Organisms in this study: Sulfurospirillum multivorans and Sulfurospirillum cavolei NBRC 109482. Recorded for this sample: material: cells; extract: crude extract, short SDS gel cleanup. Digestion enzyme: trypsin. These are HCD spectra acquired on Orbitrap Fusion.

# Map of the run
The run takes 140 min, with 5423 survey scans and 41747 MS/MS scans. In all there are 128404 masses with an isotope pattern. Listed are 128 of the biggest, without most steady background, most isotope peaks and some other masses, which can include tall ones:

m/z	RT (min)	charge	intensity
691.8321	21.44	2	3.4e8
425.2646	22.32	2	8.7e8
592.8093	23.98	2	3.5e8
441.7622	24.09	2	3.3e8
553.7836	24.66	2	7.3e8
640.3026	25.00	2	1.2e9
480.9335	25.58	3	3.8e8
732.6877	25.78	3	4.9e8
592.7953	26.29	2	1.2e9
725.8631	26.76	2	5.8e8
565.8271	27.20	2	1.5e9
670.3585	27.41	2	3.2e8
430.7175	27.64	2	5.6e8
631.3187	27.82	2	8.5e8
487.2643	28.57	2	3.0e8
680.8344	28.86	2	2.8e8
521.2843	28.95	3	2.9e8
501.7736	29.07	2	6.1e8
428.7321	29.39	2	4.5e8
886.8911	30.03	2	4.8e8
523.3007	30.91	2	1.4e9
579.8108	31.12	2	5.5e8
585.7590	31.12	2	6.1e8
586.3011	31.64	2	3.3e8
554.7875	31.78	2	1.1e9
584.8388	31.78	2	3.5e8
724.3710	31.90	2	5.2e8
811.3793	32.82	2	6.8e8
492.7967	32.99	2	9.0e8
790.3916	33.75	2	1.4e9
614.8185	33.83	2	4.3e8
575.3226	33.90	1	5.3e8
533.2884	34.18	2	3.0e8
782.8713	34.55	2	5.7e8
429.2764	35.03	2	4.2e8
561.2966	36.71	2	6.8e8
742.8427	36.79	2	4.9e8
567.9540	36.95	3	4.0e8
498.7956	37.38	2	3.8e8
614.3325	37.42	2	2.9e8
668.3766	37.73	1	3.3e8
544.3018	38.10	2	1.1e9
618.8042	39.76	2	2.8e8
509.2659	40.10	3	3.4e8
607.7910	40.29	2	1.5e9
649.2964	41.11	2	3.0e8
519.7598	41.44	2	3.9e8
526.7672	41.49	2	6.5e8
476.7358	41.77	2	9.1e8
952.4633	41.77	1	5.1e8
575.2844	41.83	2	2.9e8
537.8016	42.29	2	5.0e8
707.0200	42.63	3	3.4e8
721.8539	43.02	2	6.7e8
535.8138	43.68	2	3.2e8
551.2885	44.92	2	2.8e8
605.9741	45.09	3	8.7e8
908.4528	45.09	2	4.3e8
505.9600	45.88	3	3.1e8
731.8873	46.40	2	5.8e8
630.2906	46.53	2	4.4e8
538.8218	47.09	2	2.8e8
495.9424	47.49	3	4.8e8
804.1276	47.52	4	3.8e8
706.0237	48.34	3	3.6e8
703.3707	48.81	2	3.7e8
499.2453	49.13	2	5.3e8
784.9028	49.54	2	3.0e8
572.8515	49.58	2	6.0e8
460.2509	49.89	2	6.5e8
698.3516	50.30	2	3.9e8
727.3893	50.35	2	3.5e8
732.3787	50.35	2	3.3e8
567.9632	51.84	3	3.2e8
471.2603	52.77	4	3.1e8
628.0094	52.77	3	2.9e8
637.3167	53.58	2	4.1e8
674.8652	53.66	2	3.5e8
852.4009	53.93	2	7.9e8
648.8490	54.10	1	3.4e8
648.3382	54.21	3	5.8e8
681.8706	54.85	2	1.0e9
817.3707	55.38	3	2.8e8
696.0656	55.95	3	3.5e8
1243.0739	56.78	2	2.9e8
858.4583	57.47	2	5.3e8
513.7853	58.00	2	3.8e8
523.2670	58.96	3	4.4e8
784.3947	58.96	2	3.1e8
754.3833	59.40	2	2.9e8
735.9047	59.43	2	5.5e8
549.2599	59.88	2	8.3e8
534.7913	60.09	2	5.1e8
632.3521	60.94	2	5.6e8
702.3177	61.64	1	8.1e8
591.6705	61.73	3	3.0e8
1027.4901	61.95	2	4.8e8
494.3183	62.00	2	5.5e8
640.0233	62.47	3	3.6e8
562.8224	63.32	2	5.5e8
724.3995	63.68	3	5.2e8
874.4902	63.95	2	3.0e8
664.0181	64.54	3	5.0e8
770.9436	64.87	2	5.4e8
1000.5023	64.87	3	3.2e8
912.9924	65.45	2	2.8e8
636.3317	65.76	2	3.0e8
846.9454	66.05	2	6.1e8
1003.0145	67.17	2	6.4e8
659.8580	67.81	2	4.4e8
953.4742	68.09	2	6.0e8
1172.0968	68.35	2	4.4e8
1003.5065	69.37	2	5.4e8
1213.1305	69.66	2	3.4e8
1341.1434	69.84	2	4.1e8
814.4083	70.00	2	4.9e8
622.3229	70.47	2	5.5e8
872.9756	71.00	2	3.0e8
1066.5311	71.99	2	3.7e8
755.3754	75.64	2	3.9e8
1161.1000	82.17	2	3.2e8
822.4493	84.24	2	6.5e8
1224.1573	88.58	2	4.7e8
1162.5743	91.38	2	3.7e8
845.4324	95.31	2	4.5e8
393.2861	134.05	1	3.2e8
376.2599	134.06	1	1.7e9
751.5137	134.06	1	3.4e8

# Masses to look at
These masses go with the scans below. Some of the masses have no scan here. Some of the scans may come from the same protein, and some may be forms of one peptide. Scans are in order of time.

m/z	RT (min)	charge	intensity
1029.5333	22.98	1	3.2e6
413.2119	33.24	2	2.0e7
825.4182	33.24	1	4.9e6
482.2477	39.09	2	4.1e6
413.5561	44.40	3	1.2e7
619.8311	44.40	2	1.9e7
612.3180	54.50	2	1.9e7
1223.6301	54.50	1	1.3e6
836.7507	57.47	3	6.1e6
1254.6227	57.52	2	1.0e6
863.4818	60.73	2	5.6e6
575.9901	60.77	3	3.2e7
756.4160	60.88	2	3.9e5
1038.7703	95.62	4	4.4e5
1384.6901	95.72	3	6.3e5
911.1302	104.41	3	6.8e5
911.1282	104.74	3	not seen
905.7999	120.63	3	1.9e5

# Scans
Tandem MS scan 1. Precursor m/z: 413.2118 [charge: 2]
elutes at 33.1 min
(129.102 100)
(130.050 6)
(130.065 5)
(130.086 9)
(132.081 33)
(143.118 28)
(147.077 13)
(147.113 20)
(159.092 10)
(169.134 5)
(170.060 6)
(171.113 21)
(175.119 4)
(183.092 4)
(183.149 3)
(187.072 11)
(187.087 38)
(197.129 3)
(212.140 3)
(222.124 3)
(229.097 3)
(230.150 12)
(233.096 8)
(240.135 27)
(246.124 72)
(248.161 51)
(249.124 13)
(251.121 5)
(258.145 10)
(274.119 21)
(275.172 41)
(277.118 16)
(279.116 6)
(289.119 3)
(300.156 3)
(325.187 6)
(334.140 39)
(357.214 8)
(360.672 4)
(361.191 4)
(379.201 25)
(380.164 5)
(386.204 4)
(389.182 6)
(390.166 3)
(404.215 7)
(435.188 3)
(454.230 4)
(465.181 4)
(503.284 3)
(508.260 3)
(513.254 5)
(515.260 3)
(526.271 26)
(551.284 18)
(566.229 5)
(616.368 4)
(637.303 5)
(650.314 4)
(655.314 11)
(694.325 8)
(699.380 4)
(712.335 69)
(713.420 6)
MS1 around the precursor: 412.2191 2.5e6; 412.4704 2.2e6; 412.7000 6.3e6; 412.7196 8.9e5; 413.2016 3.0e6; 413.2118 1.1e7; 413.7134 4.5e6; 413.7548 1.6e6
Ranked matches:
1. LGEFMTK 99%
Source protein: Membrane-bound NiFe hydrogenase large subunit (hydB, A0AA86DZD7)
Ion assignments: y1 (147.113) | y2 (248.161) | y3 (379.201) | y4 (526.271) | y5 (655.314) | y6 (712.335) | b2 (171.113) | b3 (300.156) | y1-H2O (129.102) | y1-NH3 (130.086) | y2-H2O (230.150) | y3-H2O (361.191) | y4-H2O (508.260) | y5-H2O (637.303) | y6-H2O (694.325) | a2 (143.118) | int GEF (334.140) | int FMT (380.164) | int GEFM (465.181)

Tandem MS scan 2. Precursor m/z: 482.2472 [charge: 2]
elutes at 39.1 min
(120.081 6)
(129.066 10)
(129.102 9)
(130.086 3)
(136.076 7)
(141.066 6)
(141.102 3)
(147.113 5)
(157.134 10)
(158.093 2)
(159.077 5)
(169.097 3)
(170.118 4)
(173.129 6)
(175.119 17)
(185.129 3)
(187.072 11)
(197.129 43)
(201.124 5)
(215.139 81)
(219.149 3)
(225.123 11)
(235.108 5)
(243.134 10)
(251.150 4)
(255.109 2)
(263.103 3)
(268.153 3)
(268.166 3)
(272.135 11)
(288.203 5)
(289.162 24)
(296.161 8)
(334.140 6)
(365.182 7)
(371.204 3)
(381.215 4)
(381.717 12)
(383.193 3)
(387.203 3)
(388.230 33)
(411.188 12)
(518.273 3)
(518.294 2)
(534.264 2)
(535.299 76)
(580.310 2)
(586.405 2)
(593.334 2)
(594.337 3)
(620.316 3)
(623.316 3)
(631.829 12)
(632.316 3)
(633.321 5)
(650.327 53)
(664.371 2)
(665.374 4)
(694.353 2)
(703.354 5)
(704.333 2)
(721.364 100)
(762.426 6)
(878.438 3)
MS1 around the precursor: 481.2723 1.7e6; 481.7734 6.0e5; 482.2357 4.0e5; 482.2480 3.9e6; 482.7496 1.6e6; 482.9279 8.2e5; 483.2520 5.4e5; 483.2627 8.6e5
Ranked matches:
1. ELADFVNR 50%
2. EIADFVNR 50%
Mass alone cannot separate the I and L versions.
Source protein: Membrane-bound NiFe hydrogenase large subunit (hydB, A0AA86DZD7)
Ion assignments (top candidate): y1 (175.119) | y2 (289.162) | y3 (388.230) | y4 (535.299) | y4 2+ (268.153) | y5 (650.327) | y6 (721.364) | b2 (243.134) | y1-NH3 (158.093) | y2-NH3 (272.135) | y3-NH3 (371.204) | y4-NH3 (518.273) | y5-H2O (632.316) | y6-H2O (703.354) | y6-NH3 (704.333) | b2-H2O (225.123) | b3-H2O (296.161) | b4-H2O (411.188) | a2 (215.139) | int LA-CO (157.134) | int AD-CO (159.077) | int LA (185.129) | int AD (187.072) | int DF-CO (235.108) | int DF (263.103) | int ADF (334.140) | Imm-F (120.081)

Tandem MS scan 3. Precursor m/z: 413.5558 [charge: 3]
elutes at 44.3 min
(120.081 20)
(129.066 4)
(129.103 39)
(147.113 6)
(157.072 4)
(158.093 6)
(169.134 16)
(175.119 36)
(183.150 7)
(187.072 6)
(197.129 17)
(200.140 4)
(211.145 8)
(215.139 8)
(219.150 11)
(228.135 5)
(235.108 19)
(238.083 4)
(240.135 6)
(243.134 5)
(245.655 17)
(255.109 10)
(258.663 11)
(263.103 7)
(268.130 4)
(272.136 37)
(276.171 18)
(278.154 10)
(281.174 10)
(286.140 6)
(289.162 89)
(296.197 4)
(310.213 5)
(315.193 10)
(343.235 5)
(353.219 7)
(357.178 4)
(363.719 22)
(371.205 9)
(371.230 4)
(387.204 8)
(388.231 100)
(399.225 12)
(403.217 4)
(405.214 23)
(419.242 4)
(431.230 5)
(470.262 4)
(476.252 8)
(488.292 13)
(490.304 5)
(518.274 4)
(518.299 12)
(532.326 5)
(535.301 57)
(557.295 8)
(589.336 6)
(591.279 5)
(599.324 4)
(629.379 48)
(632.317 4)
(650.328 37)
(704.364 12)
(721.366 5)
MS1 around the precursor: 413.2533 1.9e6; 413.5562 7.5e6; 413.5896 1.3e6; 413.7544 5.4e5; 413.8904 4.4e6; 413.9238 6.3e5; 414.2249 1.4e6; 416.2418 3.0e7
Ranked matches:
1. FKELADFVNR 50%
2. FKEIADFVNR 50%
Mass alone cannot separate the I and L versions.
Source protein: Membrane-bound NiFe hydrogenase large subunit (hydB, A0AA86DZD7)
Ion assignments (top candidate): y1 (175.119) | y2 (289.162) | y3 (388.231) | y4 (535.301) | y5 (650.328) | y6 (721.366) | b2 (276.171) | b3 (405.214) | b4 (518.299) | b5 (589.336) | b6 (704.364) | y1-NH3 (158.093) | y2-NH3 (272.136) | y3-NH3 (371.205) | y4-NH3 (518.274) | y5-H2O (632.317) | b3-H2O (387.204) | a4 (490.304) | int AD (187.072) | int EL-CO (215.139) | int DF-CO (235.108) | int EL (243.134) | int DF (263.103) | int KEL-H2O (353.219) | int KEL (371.230) | Imm-F (120.081)

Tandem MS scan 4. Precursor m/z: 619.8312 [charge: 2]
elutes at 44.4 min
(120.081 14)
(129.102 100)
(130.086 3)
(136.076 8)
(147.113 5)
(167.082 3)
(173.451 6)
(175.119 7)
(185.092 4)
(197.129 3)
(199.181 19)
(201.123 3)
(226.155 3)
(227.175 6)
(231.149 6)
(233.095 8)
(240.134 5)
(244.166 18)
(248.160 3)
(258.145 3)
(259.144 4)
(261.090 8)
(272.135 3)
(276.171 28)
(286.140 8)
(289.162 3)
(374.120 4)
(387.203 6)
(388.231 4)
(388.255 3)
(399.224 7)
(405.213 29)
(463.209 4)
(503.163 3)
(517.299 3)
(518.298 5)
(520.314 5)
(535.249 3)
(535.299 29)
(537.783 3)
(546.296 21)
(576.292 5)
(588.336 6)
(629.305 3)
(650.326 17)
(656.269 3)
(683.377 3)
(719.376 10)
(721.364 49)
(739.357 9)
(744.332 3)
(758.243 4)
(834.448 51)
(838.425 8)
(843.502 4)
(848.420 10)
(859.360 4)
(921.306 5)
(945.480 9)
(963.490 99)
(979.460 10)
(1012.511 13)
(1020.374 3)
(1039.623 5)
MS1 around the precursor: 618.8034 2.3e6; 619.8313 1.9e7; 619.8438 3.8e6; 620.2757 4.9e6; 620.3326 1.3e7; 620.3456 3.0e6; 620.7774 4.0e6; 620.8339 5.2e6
Ranked matches:
1. FKELADFVNR 50%
2. FKEIADFVNR 50%
Mass alone cannot separate the I and L versions.
Source protein: Membrane-bound NiFe hydrogenase large subunit (hydB, A0AA86DZD7)
Ion assignments (top candidate): y1 (175.119) | y2 (289.162) | y3 (388.231) | y4 (535.299) | y5 (650.326) | y6 (721.364) | y7 (834.448) | y8 (963.490) | y9 2+ (546.296) | b2 (276.171) | b3 (405.213) | b4 (518.298) | y2-NH3 (272.135) | y8-H2O (945.480) | y9-NH3 2+ (537.783) | b2-NH3 (259.144) | b3-H2O (387.203) | int KE-H2O (240.134) | int KE (258.145) | Imm-F (120.081)
Likely co-fragmented peptide: EMMEMAELQK [z=2] - y1 (147.113) | b2 (261.090) | y3 (388.255) | y4 (517.299) | y5 (588.336) | y6 (719.376) | y7 (848.420) | y8 (979.460)

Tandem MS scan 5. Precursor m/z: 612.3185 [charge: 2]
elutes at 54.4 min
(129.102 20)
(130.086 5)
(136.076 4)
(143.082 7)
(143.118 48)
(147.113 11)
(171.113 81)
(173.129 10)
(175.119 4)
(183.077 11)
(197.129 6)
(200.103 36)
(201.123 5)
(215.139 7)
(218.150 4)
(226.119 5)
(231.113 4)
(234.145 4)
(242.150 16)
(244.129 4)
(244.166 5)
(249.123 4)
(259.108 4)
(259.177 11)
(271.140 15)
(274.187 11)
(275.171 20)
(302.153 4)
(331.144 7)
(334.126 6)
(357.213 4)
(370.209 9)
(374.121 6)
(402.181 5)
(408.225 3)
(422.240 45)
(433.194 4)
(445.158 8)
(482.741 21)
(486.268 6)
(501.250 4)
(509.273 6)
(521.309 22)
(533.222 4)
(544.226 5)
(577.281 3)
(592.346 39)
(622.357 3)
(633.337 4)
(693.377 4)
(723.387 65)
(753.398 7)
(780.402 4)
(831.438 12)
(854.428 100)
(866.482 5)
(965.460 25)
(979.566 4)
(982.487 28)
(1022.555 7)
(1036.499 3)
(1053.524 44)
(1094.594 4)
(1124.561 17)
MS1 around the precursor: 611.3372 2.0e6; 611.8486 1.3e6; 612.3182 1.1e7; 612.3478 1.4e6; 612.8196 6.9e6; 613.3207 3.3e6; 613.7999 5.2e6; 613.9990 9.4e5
Ranked matches:
1. VAAQMMAVFGAK 99%
Source protein: Membrane-bound NiFe hydrogenase large subunit (hydB, A0AA86DZD7)
Ion assignments: y1 (147.113) | y2 (218.150) | y3 (275.171) | y4 (422.240) | y5 (521.309) | y6 (592.346) | y7 (723.387) | y8 (854.428) | y9 (982.487) | y10 (1053.524) | y11 (1124.561) | b2 (171.113) | b3 (242.150) | b4 (370.209) | b5 (501.250) | y1-H2O (129.102) | y1-NH3 (130.086) | y2-NH3 (201.123) | y9-NH3 (965.460) | y10-NH3 (1036.499) | a2 (143.118) | int AA (143.082) | int AQ (200.103) | int AAQ (271.140) | int MAV (302.153) | int AQM (331.144) | int MMA (334.126) | int AAQM (402.181) | int MMAV (433.194)

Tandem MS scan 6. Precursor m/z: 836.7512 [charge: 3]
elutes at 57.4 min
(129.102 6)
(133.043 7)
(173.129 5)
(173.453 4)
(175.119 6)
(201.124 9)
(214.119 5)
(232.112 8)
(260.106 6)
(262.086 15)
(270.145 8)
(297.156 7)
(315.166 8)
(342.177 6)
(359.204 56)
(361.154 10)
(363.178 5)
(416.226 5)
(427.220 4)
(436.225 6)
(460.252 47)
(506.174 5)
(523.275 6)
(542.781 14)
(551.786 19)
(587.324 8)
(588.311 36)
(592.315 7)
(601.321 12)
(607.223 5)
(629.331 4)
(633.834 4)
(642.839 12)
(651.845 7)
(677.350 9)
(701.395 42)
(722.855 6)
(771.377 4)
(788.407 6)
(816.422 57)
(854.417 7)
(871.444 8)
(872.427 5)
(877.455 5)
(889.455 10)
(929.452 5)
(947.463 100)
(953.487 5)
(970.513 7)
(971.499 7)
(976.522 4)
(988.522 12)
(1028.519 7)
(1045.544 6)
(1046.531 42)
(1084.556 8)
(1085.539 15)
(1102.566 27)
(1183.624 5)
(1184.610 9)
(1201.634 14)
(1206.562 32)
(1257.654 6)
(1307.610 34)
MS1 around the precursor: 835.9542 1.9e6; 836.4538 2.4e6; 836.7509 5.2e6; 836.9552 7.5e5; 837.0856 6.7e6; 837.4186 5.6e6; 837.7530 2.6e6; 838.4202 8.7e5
Ranked matches:
1. QPHPQSLTVGGVTC(+57.02)VMDLQTPSR 99%
Source protein: Membrane-bound NiFe hydrogenase large subunit (hydB, A0AA86DZD7)
Ion assignments: y1 (175.119) | y3 (359.204) | y4 (460.252) | y5 (588.311) | y6 (701.395) | y7 (816.422) | y8 (947.463) | y9 (1046.531) | y10 (1206.562) | y11 (1307.610) | b3 (363.178) | b7 (788.407) | b8 (889.455) | b9 (988.522) | b10 (1045.544) | b10 2+ (523.275) | b11 (1102.566) | b11 2+ (551.786) | b12 (1201.634) | b12 2+ (601.321) | b13 2+ (651.845) | y3-NH3 (342.177) | y8-H2O (929.452) | b7-NH3 (771.377) | b8-H2O (871.444) | b8-NH3 (872.427) | b8-H2O 2+ (436.225) | b9-H2O (970.513) | b9-NH3 (971.499) | b10-NH3 (1028.519) | b11-H2O (1084.556) | b11-NH3 (1085.539) | b11-H2O 2+ (542.781) | b12-H2O (1183.624) | b12-NH3 (1184.610) | b12-H2O 2+ (592.315) | b13-H2O 2+ (642.839) | b14-H2O 2+ (722.855) | int SL-CO (173.129) | int SL (201.124) | int VGG (214.119) | int C(+57.02)V-CO (232.112) | int C(+57.02)V (260.106) | int TC(+57.02) (262.086) | int TVGG (315.166) | int VTC(+57.02) (361.154) | int C(+57.02)VMD (506.174) | Imm-C(cam) (133.043)

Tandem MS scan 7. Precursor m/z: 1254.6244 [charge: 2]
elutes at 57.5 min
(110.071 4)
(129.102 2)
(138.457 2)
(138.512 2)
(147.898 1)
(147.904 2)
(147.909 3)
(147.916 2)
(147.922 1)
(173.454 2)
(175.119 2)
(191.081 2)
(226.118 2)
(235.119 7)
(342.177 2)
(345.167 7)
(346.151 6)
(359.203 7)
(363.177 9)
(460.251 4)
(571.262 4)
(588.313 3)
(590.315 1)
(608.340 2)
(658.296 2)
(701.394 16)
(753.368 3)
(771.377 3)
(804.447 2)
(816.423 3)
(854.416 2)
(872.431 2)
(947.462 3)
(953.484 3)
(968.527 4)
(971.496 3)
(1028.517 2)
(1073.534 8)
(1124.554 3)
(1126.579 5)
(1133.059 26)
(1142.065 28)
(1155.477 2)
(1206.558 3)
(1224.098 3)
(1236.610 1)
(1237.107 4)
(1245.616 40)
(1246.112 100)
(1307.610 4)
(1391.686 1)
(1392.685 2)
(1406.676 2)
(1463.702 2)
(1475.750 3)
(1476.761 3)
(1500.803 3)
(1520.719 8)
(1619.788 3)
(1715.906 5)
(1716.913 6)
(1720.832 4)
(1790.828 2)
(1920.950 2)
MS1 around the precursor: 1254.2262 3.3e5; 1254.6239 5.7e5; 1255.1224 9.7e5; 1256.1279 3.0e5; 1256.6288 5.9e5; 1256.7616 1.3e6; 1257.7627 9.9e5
Same neutral mass as scan 6, at another charge and at about the same time. Shared peaks include scan 6's y3, y4, y5, y6, y7, y8, y10 and y11.
Ranked matches:
1. QPHPQSLTVGGVTC(+57.02)VMDLQTPSR 99%
Source protein: Membrane-bound NiFe hydrogenase large subunit (hydB, A0AA86DZD7)
Ion assignments: y1 (175.119) | y3 (359.203) | y4 (460.251) | y5 (588.313) | y6 (701.394) | y7 (816.423) | y8 (947.462) | y10 (1206.558) | y11 (1307.610) | y12 (1406.676) | y13 (1463.702) | y14 (1520.719) | y15 (1619.788) | y16 (1720.832) | y20 2+ (1073.534) | y21 2+ (1142.065) | b2 (226.118) | b3 (363.177) | y3-NH3 (342.177) | y21-H2O 2+ (1133.059) | b3-H2O (345.167) | b3-NH3 (346.151) | b5-NH3 (571.262) | b6-NH3 (658.296) | b7-NH3 (771.377) | b8-NH3 (872.431) | b9-NH3 (971.496) | b10-NH3 (1028.517) | b17-NH3 (1790.828) | prec-H2O 2+ (1245.616) | prec-NH3 2+ (1246.112) | int PH (235.119) | Imm-H (110.071)

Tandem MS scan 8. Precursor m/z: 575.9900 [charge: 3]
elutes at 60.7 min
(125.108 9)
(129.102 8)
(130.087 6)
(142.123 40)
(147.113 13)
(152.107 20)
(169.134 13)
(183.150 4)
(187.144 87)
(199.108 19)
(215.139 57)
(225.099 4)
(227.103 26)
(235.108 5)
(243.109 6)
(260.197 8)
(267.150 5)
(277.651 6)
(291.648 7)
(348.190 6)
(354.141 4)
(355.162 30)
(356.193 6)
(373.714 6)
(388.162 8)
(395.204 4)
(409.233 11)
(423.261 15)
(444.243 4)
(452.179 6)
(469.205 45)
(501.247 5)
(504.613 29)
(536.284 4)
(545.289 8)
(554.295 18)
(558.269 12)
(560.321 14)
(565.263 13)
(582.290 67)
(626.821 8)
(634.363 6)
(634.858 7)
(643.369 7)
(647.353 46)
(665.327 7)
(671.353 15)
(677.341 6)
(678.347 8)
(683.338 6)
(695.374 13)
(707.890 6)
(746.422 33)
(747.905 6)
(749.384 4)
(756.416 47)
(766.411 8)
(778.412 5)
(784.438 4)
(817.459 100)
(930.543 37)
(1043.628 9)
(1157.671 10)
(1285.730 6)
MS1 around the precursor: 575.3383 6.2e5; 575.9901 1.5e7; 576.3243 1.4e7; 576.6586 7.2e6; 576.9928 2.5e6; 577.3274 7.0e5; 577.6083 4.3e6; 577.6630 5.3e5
Ranked matches:
1. LTPEQNLIAVSHYLK 99%
Source protein: Membrane-bound NiFe hydrogenase large subunit (hydB, A0AA86DZD7)
Ion assignments: y1 (147.113) | y2 (260.197) | y3 (423.261) | y4 (560.321) | y5 (647.353) | y6 (746.422) | y6 2+ (373.714) | y7 (817.459) | y7 2+ (409.233) | y8 (930.543) | y9 (1043.628) | y10 (1157.671) | y11 (1285.730) | y11 2+ (643.369) | y12 2+ (707.890) | y13 2+ (756.416) | y13 3+ (504.613) | b2 (215.139) | b6 (683.338) | y1-H2O (129.102) | y1-NH3 (130.087) | y11-H2O 2+ (634.363) | y11-NH3 2+ (634.858) | y13-NH3 2+ (747.905) | b6-H2O (665.327) | b7-H2O (778.412) | a2 (187.144) | int TP (199.108) | int SH (225.099) | int PE (227.103) | int QN (243.109) | int PEQ (355.162) | int QNL (356.193) | int SHY (388.162) | int AVSH (395.204) | int PEQN (469.205) | int SHYL (501.247) | int PEQNL (582.290) | int PEQNLI (695.374)

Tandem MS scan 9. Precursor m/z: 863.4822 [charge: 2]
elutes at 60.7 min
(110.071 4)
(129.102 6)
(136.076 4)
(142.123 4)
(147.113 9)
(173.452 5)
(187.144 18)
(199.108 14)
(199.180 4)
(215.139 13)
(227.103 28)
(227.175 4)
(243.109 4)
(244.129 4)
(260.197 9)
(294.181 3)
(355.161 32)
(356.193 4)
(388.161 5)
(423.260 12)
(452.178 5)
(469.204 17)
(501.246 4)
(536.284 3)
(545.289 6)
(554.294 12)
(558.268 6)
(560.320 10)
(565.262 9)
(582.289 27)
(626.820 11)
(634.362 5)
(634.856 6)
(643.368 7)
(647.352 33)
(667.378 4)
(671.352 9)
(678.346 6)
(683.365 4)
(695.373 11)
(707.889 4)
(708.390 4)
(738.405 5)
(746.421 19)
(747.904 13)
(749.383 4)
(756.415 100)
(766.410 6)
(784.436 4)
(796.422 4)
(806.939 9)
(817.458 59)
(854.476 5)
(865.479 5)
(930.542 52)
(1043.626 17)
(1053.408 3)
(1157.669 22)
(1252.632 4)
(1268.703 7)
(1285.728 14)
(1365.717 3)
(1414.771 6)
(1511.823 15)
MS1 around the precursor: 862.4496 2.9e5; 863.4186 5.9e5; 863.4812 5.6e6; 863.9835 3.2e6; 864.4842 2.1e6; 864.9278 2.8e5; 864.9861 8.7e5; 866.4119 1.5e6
Same neutral mass as scan 8, at another charge and at about the same time. Recurring here: scan 8's y7, y8, y9, y10, y11, y11 2+, y12 2+ and y13 2+.
Ranked matches:
1. LTPEQNLIAVSHYLK 99%
Source protein: Membrane-bound NiFe hydrogenase large subunit (hydB, A0AA86DZD7)
Ion assignments: y1 (147.113) | y2 (260.197) | y3 (423.260) | y4 (560.320) | y5 (647.352) | y6 (746.421) | y7 (817.458) | y8 (930.542) | y9 (1043.626) | y10 (1157.669) | y11 (1285.728) | y11 2+ (643.368) | y12 (1414.771) | y12 2+ (707.889) | y13 (1511.823) | y13 2+ (756.415) | y14 2+ (806.939) | b2 (215.139) | b7 (796.422) | y1-H2O (129.102) | y11-NH3 (1268.703) | y11-H2O 2+ (634.362) | y11-NH3 2+ (634.856) | y13-NH3 2+ (747.904) | b3-H2O (294.181) | a2 (187.144) | prec-H2O 2+ (854.476) | int TP (199.108) | int LI-CO (199.180) | int PE (227.103) | int LI (227.175) | int QN (243.109) | int PEQ (355.161) | int QNL (356.193) | int SHY (388.161) | int PEQN (469.204) | int SHYL (501.246) | int PEQNL (582.289) | int PEQNLI (695.373) | Imm-H (110.071) | Imm-Y (136.076) | y12 2+ M+1 (708.390)

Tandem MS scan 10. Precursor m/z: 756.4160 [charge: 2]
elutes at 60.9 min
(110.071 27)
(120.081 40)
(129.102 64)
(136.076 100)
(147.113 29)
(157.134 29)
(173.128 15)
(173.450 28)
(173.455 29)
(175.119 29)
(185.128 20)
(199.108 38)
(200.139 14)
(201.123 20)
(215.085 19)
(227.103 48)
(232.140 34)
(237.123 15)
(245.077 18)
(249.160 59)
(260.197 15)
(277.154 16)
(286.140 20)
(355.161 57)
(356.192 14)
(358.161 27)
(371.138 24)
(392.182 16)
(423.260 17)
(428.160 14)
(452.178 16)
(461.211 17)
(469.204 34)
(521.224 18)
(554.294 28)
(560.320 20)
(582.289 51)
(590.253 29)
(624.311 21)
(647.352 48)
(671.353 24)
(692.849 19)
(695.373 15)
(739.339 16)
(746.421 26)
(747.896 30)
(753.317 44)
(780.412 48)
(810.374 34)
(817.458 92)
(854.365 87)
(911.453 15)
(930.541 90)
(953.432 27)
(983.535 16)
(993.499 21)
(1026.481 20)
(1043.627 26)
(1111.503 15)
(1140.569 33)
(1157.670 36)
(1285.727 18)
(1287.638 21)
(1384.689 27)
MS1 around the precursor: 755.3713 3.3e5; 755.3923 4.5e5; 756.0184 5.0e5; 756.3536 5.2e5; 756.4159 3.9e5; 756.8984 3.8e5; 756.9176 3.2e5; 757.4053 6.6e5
Against scan 8, the neutral mass is about 214.13 Da lighter. Recurring here: that scan's y4, y5, y6, y7, y8, y9, y10 and y11. Shifted by that mass: that scan's b6 to 469.204 (b4 here).
Ranked matches:
1. PEQNLIAVSHYLK 99%
Source protein: Membrane-bound NiFe hydrogenase large subunit (hydB, A0AA86DZD7)
Ion assignments: y1 (147.113) | y2 (260.197) | y3 (423.260) | y4 (560.320) | y5 (647.352) | y6 (746.421) | y7 (817.458) | y8 (930.541) | y9 (1043.627) | y10 (1157.670) | y11 (1285.727) | b2 (227.103) | b3 (355.161) | b4 (469.204) | b5 (582.289) | b6 (695.373) | y1-H2O (129.102) | b4-NH3 (452.178) | a2 (199.108) | a5 (554.294) | prec-NH3 2+ (747.896) | int IA-CO (157.134) | int IA (185.128) | int YL-CO (249.160) | int YL (277.154) | int QNL (356.192) | Imm-H (110.071) | Imm-Y (136.076)

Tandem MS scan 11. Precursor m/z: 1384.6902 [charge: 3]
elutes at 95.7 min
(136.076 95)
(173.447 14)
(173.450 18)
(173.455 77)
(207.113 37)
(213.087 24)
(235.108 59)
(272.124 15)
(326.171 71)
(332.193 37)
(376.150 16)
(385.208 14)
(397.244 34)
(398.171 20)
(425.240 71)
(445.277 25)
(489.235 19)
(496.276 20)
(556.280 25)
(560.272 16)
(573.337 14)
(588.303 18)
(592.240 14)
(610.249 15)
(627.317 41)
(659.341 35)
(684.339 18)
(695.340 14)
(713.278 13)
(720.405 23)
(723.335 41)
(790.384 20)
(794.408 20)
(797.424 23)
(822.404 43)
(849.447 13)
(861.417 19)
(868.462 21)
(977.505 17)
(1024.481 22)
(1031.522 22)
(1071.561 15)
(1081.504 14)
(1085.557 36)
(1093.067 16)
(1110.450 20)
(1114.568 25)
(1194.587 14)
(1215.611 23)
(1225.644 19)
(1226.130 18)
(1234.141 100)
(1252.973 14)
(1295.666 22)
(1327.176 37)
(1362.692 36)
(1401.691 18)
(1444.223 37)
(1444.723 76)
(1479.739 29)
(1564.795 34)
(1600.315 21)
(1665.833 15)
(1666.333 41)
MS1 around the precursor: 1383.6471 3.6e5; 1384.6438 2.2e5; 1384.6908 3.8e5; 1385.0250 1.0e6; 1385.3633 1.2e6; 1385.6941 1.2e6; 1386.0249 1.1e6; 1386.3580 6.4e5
Ranked matches:
1. AYYPDLVMAGLAYAGEPSVTGGLGVANLWTHQEFQINAK 99%
Source protein: Membrane-bound NiFe hydrogenase large subunit (hydB, A0AA86DZD7)
Ion assignments: y3 (332.193) | y4 (445.277) | y5 (573.337) | y6 (720.405) | y7 (849.447) | y8 (977.505) | y9 (1114.568) | y10 (1215.611) | y11 (1401.691) | y23 2+ (1234.141) | y25 2+ (1327.176) | y26 2+ (1362.692) | y27 2+ (1444.223) | y28 2+ (1479.739) | y30 2+ (1564.795) | y31 2+ (1600.315) | y32 2+ (1665.833) | b2 (235.108) | b3 (398.171) | b5 (610.249) | b6 (723.335) | b7 (822.404) | b9 (1024.481) | b10 (1081.504) | b11 (1194.587) | b5-H2O (592.240) | a2 (207.113) | a6 (695.340) | a7 (794.408) | int PD (213.087) | int PDL (326.171) | int YPD (376.150) | int PSVT (385.208) | int PDLV (425.240) | int YPDL (489.235) | int PDLVM (556.280) | int PDLVMA (627.317) | Imm-Y (136.076) | y27 2+ M+1 (1444.723) | y32 2+ M+1 (1666.333)

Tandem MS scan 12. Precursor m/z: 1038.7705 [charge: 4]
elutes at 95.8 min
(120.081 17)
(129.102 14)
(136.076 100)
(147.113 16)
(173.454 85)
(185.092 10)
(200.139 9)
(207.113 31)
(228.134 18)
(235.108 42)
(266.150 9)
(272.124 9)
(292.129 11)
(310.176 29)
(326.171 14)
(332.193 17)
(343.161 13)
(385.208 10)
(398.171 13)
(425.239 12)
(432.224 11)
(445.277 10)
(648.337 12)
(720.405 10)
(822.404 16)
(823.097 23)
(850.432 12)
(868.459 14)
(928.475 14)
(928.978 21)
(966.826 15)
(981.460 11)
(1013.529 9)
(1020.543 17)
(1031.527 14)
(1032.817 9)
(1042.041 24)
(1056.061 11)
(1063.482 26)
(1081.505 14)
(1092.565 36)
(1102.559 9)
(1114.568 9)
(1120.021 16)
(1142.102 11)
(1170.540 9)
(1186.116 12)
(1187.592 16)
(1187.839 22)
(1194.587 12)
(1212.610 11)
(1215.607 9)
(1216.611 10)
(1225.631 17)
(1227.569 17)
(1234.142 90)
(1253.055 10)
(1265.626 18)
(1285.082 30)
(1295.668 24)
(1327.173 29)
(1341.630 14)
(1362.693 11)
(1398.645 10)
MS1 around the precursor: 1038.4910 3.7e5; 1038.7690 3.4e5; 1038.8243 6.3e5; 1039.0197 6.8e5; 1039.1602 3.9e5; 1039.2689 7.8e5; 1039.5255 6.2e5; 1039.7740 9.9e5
The same neutral mass as scan 11, in a different charge state and at about the same time. Shared peaks include that scan's y3, y4, y6, y9, y10, y23 2+, y25 2+ and y26 2+.
Ranked matches:
1. AYYPDLVMAGLAYAGEPSVTGGLGVANLWTHQEFQINAK 99%
Source protein: Membrane-bound NiFe hydrogenase large subunit (hydB, A0AA86DZD7)
Ion assignments: y1 (147.113) | y3 (332.193) | y4 (445.277) | y6 (720.405) | y9 (1114.568) | y10 (1215.607) | y14 2+ (850.432) | y16 2+ (928.475) | y18 2+ (1013.529) | y19 2+ (1042.041) | y20 2+ (1092.565) | y21 2+ (1142.102) | y23 2+ (1234.142) | y23 3+ (823.097) | y25 2+ (1327.173) | y26 2+ (1362.693) | b2 (235.108) | b3 (398.171) | b7 (822.404) | b10 (1081.505) | b11 (1194.587) | b12 (1265.626) | y1-H2O (129.102) | y2-H2O (200.139) | y23-NH3 2+ (1225.631) | a2 (207.113) | int PS (185.092) | int NL (228.134) | int YAG (292.129) | int PDL (326.171) | int PSVT (385.208) | int PDLV (425.239) | Imm-F (120.081) | Imm-Y (136.076) | y16 2+ M+1 (928.978) | y10 M+1 (1216.611)

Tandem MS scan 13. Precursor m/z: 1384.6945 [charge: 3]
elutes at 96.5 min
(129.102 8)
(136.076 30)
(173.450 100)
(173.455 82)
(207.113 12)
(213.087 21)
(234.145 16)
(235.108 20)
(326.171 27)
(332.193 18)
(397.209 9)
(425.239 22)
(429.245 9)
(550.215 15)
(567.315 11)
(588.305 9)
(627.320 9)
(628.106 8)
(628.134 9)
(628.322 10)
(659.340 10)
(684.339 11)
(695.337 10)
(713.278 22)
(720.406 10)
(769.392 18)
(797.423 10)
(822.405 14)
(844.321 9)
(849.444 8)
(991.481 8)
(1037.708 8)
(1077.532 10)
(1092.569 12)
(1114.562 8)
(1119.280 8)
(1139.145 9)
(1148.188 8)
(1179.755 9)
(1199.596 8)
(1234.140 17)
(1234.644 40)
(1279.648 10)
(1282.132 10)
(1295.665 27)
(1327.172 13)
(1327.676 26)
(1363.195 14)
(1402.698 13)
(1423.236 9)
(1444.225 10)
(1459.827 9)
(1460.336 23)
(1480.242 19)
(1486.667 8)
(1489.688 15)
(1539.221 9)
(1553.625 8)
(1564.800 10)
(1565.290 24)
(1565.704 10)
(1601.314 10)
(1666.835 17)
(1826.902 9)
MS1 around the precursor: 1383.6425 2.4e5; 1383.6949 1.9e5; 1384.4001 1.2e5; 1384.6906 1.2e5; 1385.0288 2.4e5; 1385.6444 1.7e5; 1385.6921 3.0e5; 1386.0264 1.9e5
Same neutral mass as scan 12, at another charge. Shared peaks include that scan's b2, b7, y3, y6, y9, y20 2+, y23 2+ and y25 2+.
Ranked matches:
1. AYYPDLVMAGLAYAGEPSVTGGLGVANLWTHQEFQINAK 90%
Source protein: Membrane-bound NiFe hydrogenase large subunit (hydB, A0AA86DZD7)
Ion assignments: y3 (332.193) | y6 (720.406) | y7 (849.444) | y9 (1114.562) | y20 2+ (1092.569) | y23 2+ (1234.140) | y25 2+ (1327.172) | y27 2+ (1444.225) | y30 2+ (1564.800) | b2 (235.108) | b7 (822.405) | y1-H2O (129.102) | a2 (207.113) | Imm-Y (136.076) | y23 2+ M+1 (1234.644) | y25 2+ M+1 (1327.676) | y30 2+ M+1 (1565.290)

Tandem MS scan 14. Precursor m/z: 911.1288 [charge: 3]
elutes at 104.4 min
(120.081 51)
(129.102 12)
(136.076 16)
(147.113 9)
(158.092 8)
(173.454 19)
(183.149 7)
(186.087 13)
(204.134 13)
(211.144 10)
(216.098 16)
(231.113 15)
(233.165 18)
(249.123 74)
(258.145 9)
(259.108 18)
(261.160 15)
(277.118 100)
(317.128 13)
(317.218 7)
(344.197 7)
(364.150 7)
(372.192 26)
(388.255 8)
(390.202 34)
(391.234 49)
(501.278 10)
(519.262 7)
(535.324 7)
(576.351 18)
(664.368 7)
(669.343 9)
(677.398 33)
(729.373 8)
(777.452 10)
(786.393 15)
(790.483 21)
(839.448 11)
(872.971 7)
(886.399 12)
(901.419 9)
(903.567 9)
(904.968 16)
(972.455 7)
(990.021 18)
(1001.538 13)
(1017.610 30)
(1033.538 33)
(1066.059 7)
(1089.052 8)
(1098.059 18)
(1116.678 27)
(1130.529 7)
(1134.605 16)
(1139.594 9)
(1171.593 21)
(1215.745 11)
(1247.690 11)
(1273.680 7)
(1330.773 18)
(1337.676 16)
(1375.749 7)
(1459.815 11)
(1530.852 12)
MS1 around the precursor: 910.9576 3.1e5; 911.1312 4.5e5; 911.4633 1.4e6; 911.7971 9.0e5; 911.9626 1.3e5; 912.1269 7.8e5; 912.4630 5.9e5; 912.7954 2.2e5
Ranked matches:
1. EFLFESGLMM(+15.99)AEDVVNLITGKPFK 95%
Source protein: Membrane-bound NiFe hydrogenase large subunit (hydB, A0AA86DZD7)
Ion assignments: y1 (147.113) | y3 (391.234) | y5 (576.351) | y6 (677.398) | y7 (790.483) | y8 (903.567) | y9 (1017.610) | y10 (1116.678) | y11 (1215.745) | y12 (1330.773) | y13 (1459.815) | y14 (1530.852) | y15 2+ (839.448) | y16 2+ (904.968) | y18 2+ (990.021) | y19 2+ (1033.538) | y20 2+ (1098.059) | y21 2+ (1171.593) | b2 (277.118) | b3 (390.202) | y1-H2O (129.102) | y16-CH4SO 2+ (872.971) | y19-CH4SO 2+ (1001.538) | y20-CH4SO 2+ (1066.059) | y20-H2O 2+ (1089.052) | y21-CH4SO 2+ (1139.594) | b2-H2O (259.108) | b3-H2O (372.192) | b4-H2O (519.262) | a2 (249.123) | int FL-CO (233.165) | int SGL (258.145) | int FL (261.160) | int FES (364.150) | Imm-F (120.081)

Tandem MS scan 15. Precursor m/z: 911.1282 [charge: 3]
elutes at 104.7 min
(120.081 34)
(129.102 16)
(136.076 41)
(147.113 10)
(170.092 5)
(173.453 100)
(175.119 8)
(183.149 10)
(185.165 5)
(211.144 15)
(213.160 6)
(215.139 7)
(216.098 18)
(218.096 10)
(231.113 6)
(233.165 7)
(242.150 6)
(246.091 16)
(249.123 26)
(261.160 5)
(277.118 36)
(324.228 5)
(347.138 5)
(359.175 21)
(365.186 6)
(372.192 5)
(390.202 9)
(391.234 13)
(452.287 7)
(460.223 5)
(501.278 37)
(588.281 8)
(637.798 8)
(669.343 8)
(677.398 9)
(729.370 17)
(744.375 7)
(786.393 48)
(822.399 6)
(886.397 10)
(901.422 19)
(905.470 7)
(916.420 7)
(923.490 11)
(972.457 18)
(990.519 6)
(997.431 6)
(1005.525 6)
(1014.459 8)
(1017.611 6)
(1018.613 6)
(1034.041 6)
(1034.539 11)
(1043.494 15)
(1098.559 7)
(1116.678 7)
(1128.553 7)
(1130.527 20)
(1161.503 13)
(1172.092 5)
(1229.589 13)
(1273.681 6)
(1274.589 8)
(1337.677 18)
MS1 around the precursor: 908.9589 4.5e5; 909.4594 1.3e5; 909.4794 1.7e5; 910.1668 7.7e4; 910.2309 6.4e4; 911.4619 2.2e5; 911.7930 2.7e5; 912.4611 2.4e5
Ranked matches:
1. EFLFESGLMM(+15.99)AEDVVNLITGKPFK 50%
2. EFLFESGLM(+15.99)MAEDVVNLITGKPFK 40%
The site of the modification is ambiguous.
Source protein: Membrane-bound NiFe hydrogenase large subunit (hydB, A0AA86DZD7)
Ion assignments (top candidate): y1 (147.113) | y3 (391.234) | y6 (677.398) | y8 2+ (452.287) | y9 (1017.611) | y10 (1116.678) | b2 (277.118) | b3 (390.202) | y1-H2O (129.102) | b3-H2O (372.192) | a2 (249.123) | Imm-F (120.081) | y9 M+1 (1018.613)

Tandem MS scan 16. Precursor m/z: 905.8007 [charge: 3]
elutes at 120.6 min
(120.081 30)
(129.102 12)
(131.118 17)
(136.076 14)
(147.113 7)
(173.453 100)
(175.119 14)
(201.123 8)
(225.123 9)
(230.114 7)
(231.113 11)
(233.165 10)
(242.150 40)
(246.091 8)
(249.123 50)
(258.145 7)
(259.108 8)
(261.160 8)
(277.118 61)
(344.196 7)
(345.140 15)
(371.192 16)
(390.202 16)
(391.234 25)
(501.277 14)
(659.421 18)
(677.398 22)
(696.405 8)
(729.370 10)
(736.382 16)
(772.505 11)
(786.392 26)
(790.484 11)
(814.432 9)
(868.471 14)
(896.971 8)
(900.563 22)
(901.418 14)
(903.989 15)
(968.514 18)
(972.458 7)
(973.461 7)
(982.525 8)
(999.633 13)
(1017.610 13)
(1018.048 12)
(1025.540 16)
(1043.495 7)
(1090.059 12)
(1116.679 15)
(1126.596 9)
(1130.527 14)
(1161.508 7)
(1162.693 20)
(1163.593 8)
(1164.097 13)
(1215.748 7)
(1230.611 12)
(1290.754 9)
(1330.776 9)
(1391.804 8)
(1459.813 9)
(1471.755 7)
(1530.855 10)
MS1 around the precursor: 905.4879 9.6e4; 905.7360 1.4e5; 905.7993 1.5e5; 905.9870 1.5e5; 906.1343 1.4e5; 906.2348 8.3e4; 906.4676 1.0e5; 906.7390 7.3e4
Relative to scan 14, this peptide measures about 15.98 Da lighter. Shared peaks include that scan's y6, y7, y9, y10, y11, y12, y13 and y14. Shifted by that mass, divided by the ion's charge: that scan's y16 2+ to 896.971, y19 2+ to 1025.540, y20 2+ to 1090.059, y21 2+ to 1163.593.
Ranked matches:
1. EFLFESGLMMAEDVVNLITGKPFK 99%
Source protein: Membrane-bound NiFe hydrogenase large subunit (hydB, A0AA86DZD7)
Ion assignments: y1 (147.113) | y3 (391.234) | y6 (677.398) | y7 (790.484) | y9 (1017.610) | y10 (1116.679) | y11 (1215.748) | y12 (1330.776) | y13 (1459.813) | y14 (1530.855) | y16 2+ (896.971) | y19 2+ (1025.540) | y20 2+ (1090.059) | y21 2+ (1163.593) | b2 (277.118) | b3 (390.202) | y1-H2O (129.102) | b2-H2O (259.108) | a2 (249.123) | int SGL (258.145) | Imm-F (120.081) | y21 2+ M+1 (1164.097)
Likely co-fragmented peptide: LQEVTGRPFVTAGDLVEATQDTGAYVQISGVLKR [z=4] - y1 (175.119) | b2 (242.150) | b3 (371.192) | y6 (659.421) | y7 (772.505) | y8 (900.563) | y9 (999.633) | y10 (1162.693) | y12 (1290.754) | y13 (1391.804) | b14 (1471.755)

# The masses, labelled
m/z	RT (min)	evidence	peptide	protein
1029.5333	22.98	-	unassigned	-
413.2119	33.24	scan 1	LGEFMTK	hydB
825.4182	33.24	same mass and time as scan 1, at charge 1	LGEFMTK	hydB
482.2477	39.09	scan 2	ELADFVNR (I or L uncertain)	hydB
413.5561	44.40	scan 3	FKELADFVNR (I or L uncertain)	hydB
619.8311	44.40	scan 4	FKELADFVNR (I or L uncertain)	hydB
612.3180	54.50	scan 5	VAAQMMAVFGAK	hydB
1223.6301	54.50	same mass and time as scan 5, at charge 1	VAAQMMAVFGAK	hydB
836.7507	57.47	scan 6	QPHPQSLTVGGVTC(+57.02)VMDLQTPSR	hydB
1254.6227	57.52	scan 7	QPHPQSLTVGGVTC(+57.02)VMDLQTPSR	hydB
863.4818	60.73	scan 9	LTPEQNLIAVSHYLK	hydB
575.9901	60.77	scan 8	LTPEQNLIAVSHYLK	hydB
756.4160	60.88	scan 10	PEQNLIAVSHYLK	hydB
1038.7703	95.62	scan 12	AYYPDLVMAGLAYAGEPSVTGGLGVANLWTHQEFQINAK	hydB
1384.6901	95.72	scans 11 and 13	AYYPDLVMAGLAYAGEPSVTGGLGVANLWTHQEFQINAK	hydB
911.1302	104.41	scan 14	EFLFESGLMM(+15.99)AEDVVNLITGKPFK	hydB
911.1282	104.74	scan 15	EFLFESGLMM(+15.99)AEDVVNLITGKPFK (site uncertain)	hydB
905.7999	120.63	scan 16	EFLFESGLMMAEDVVNLITGKPFK	hydB

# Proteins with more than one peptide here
- Scans 1, 2, 3, 4, 5, 6, 7, 8, 9, 10, 11, 12, 13, 14, 15 and 16: 9 peptides of Membrane-bound NiFe hydrogenase large subunit (hydB, A0AA86DZD7). These scans cover residues 181-195 and 202-316 of its 582 residues.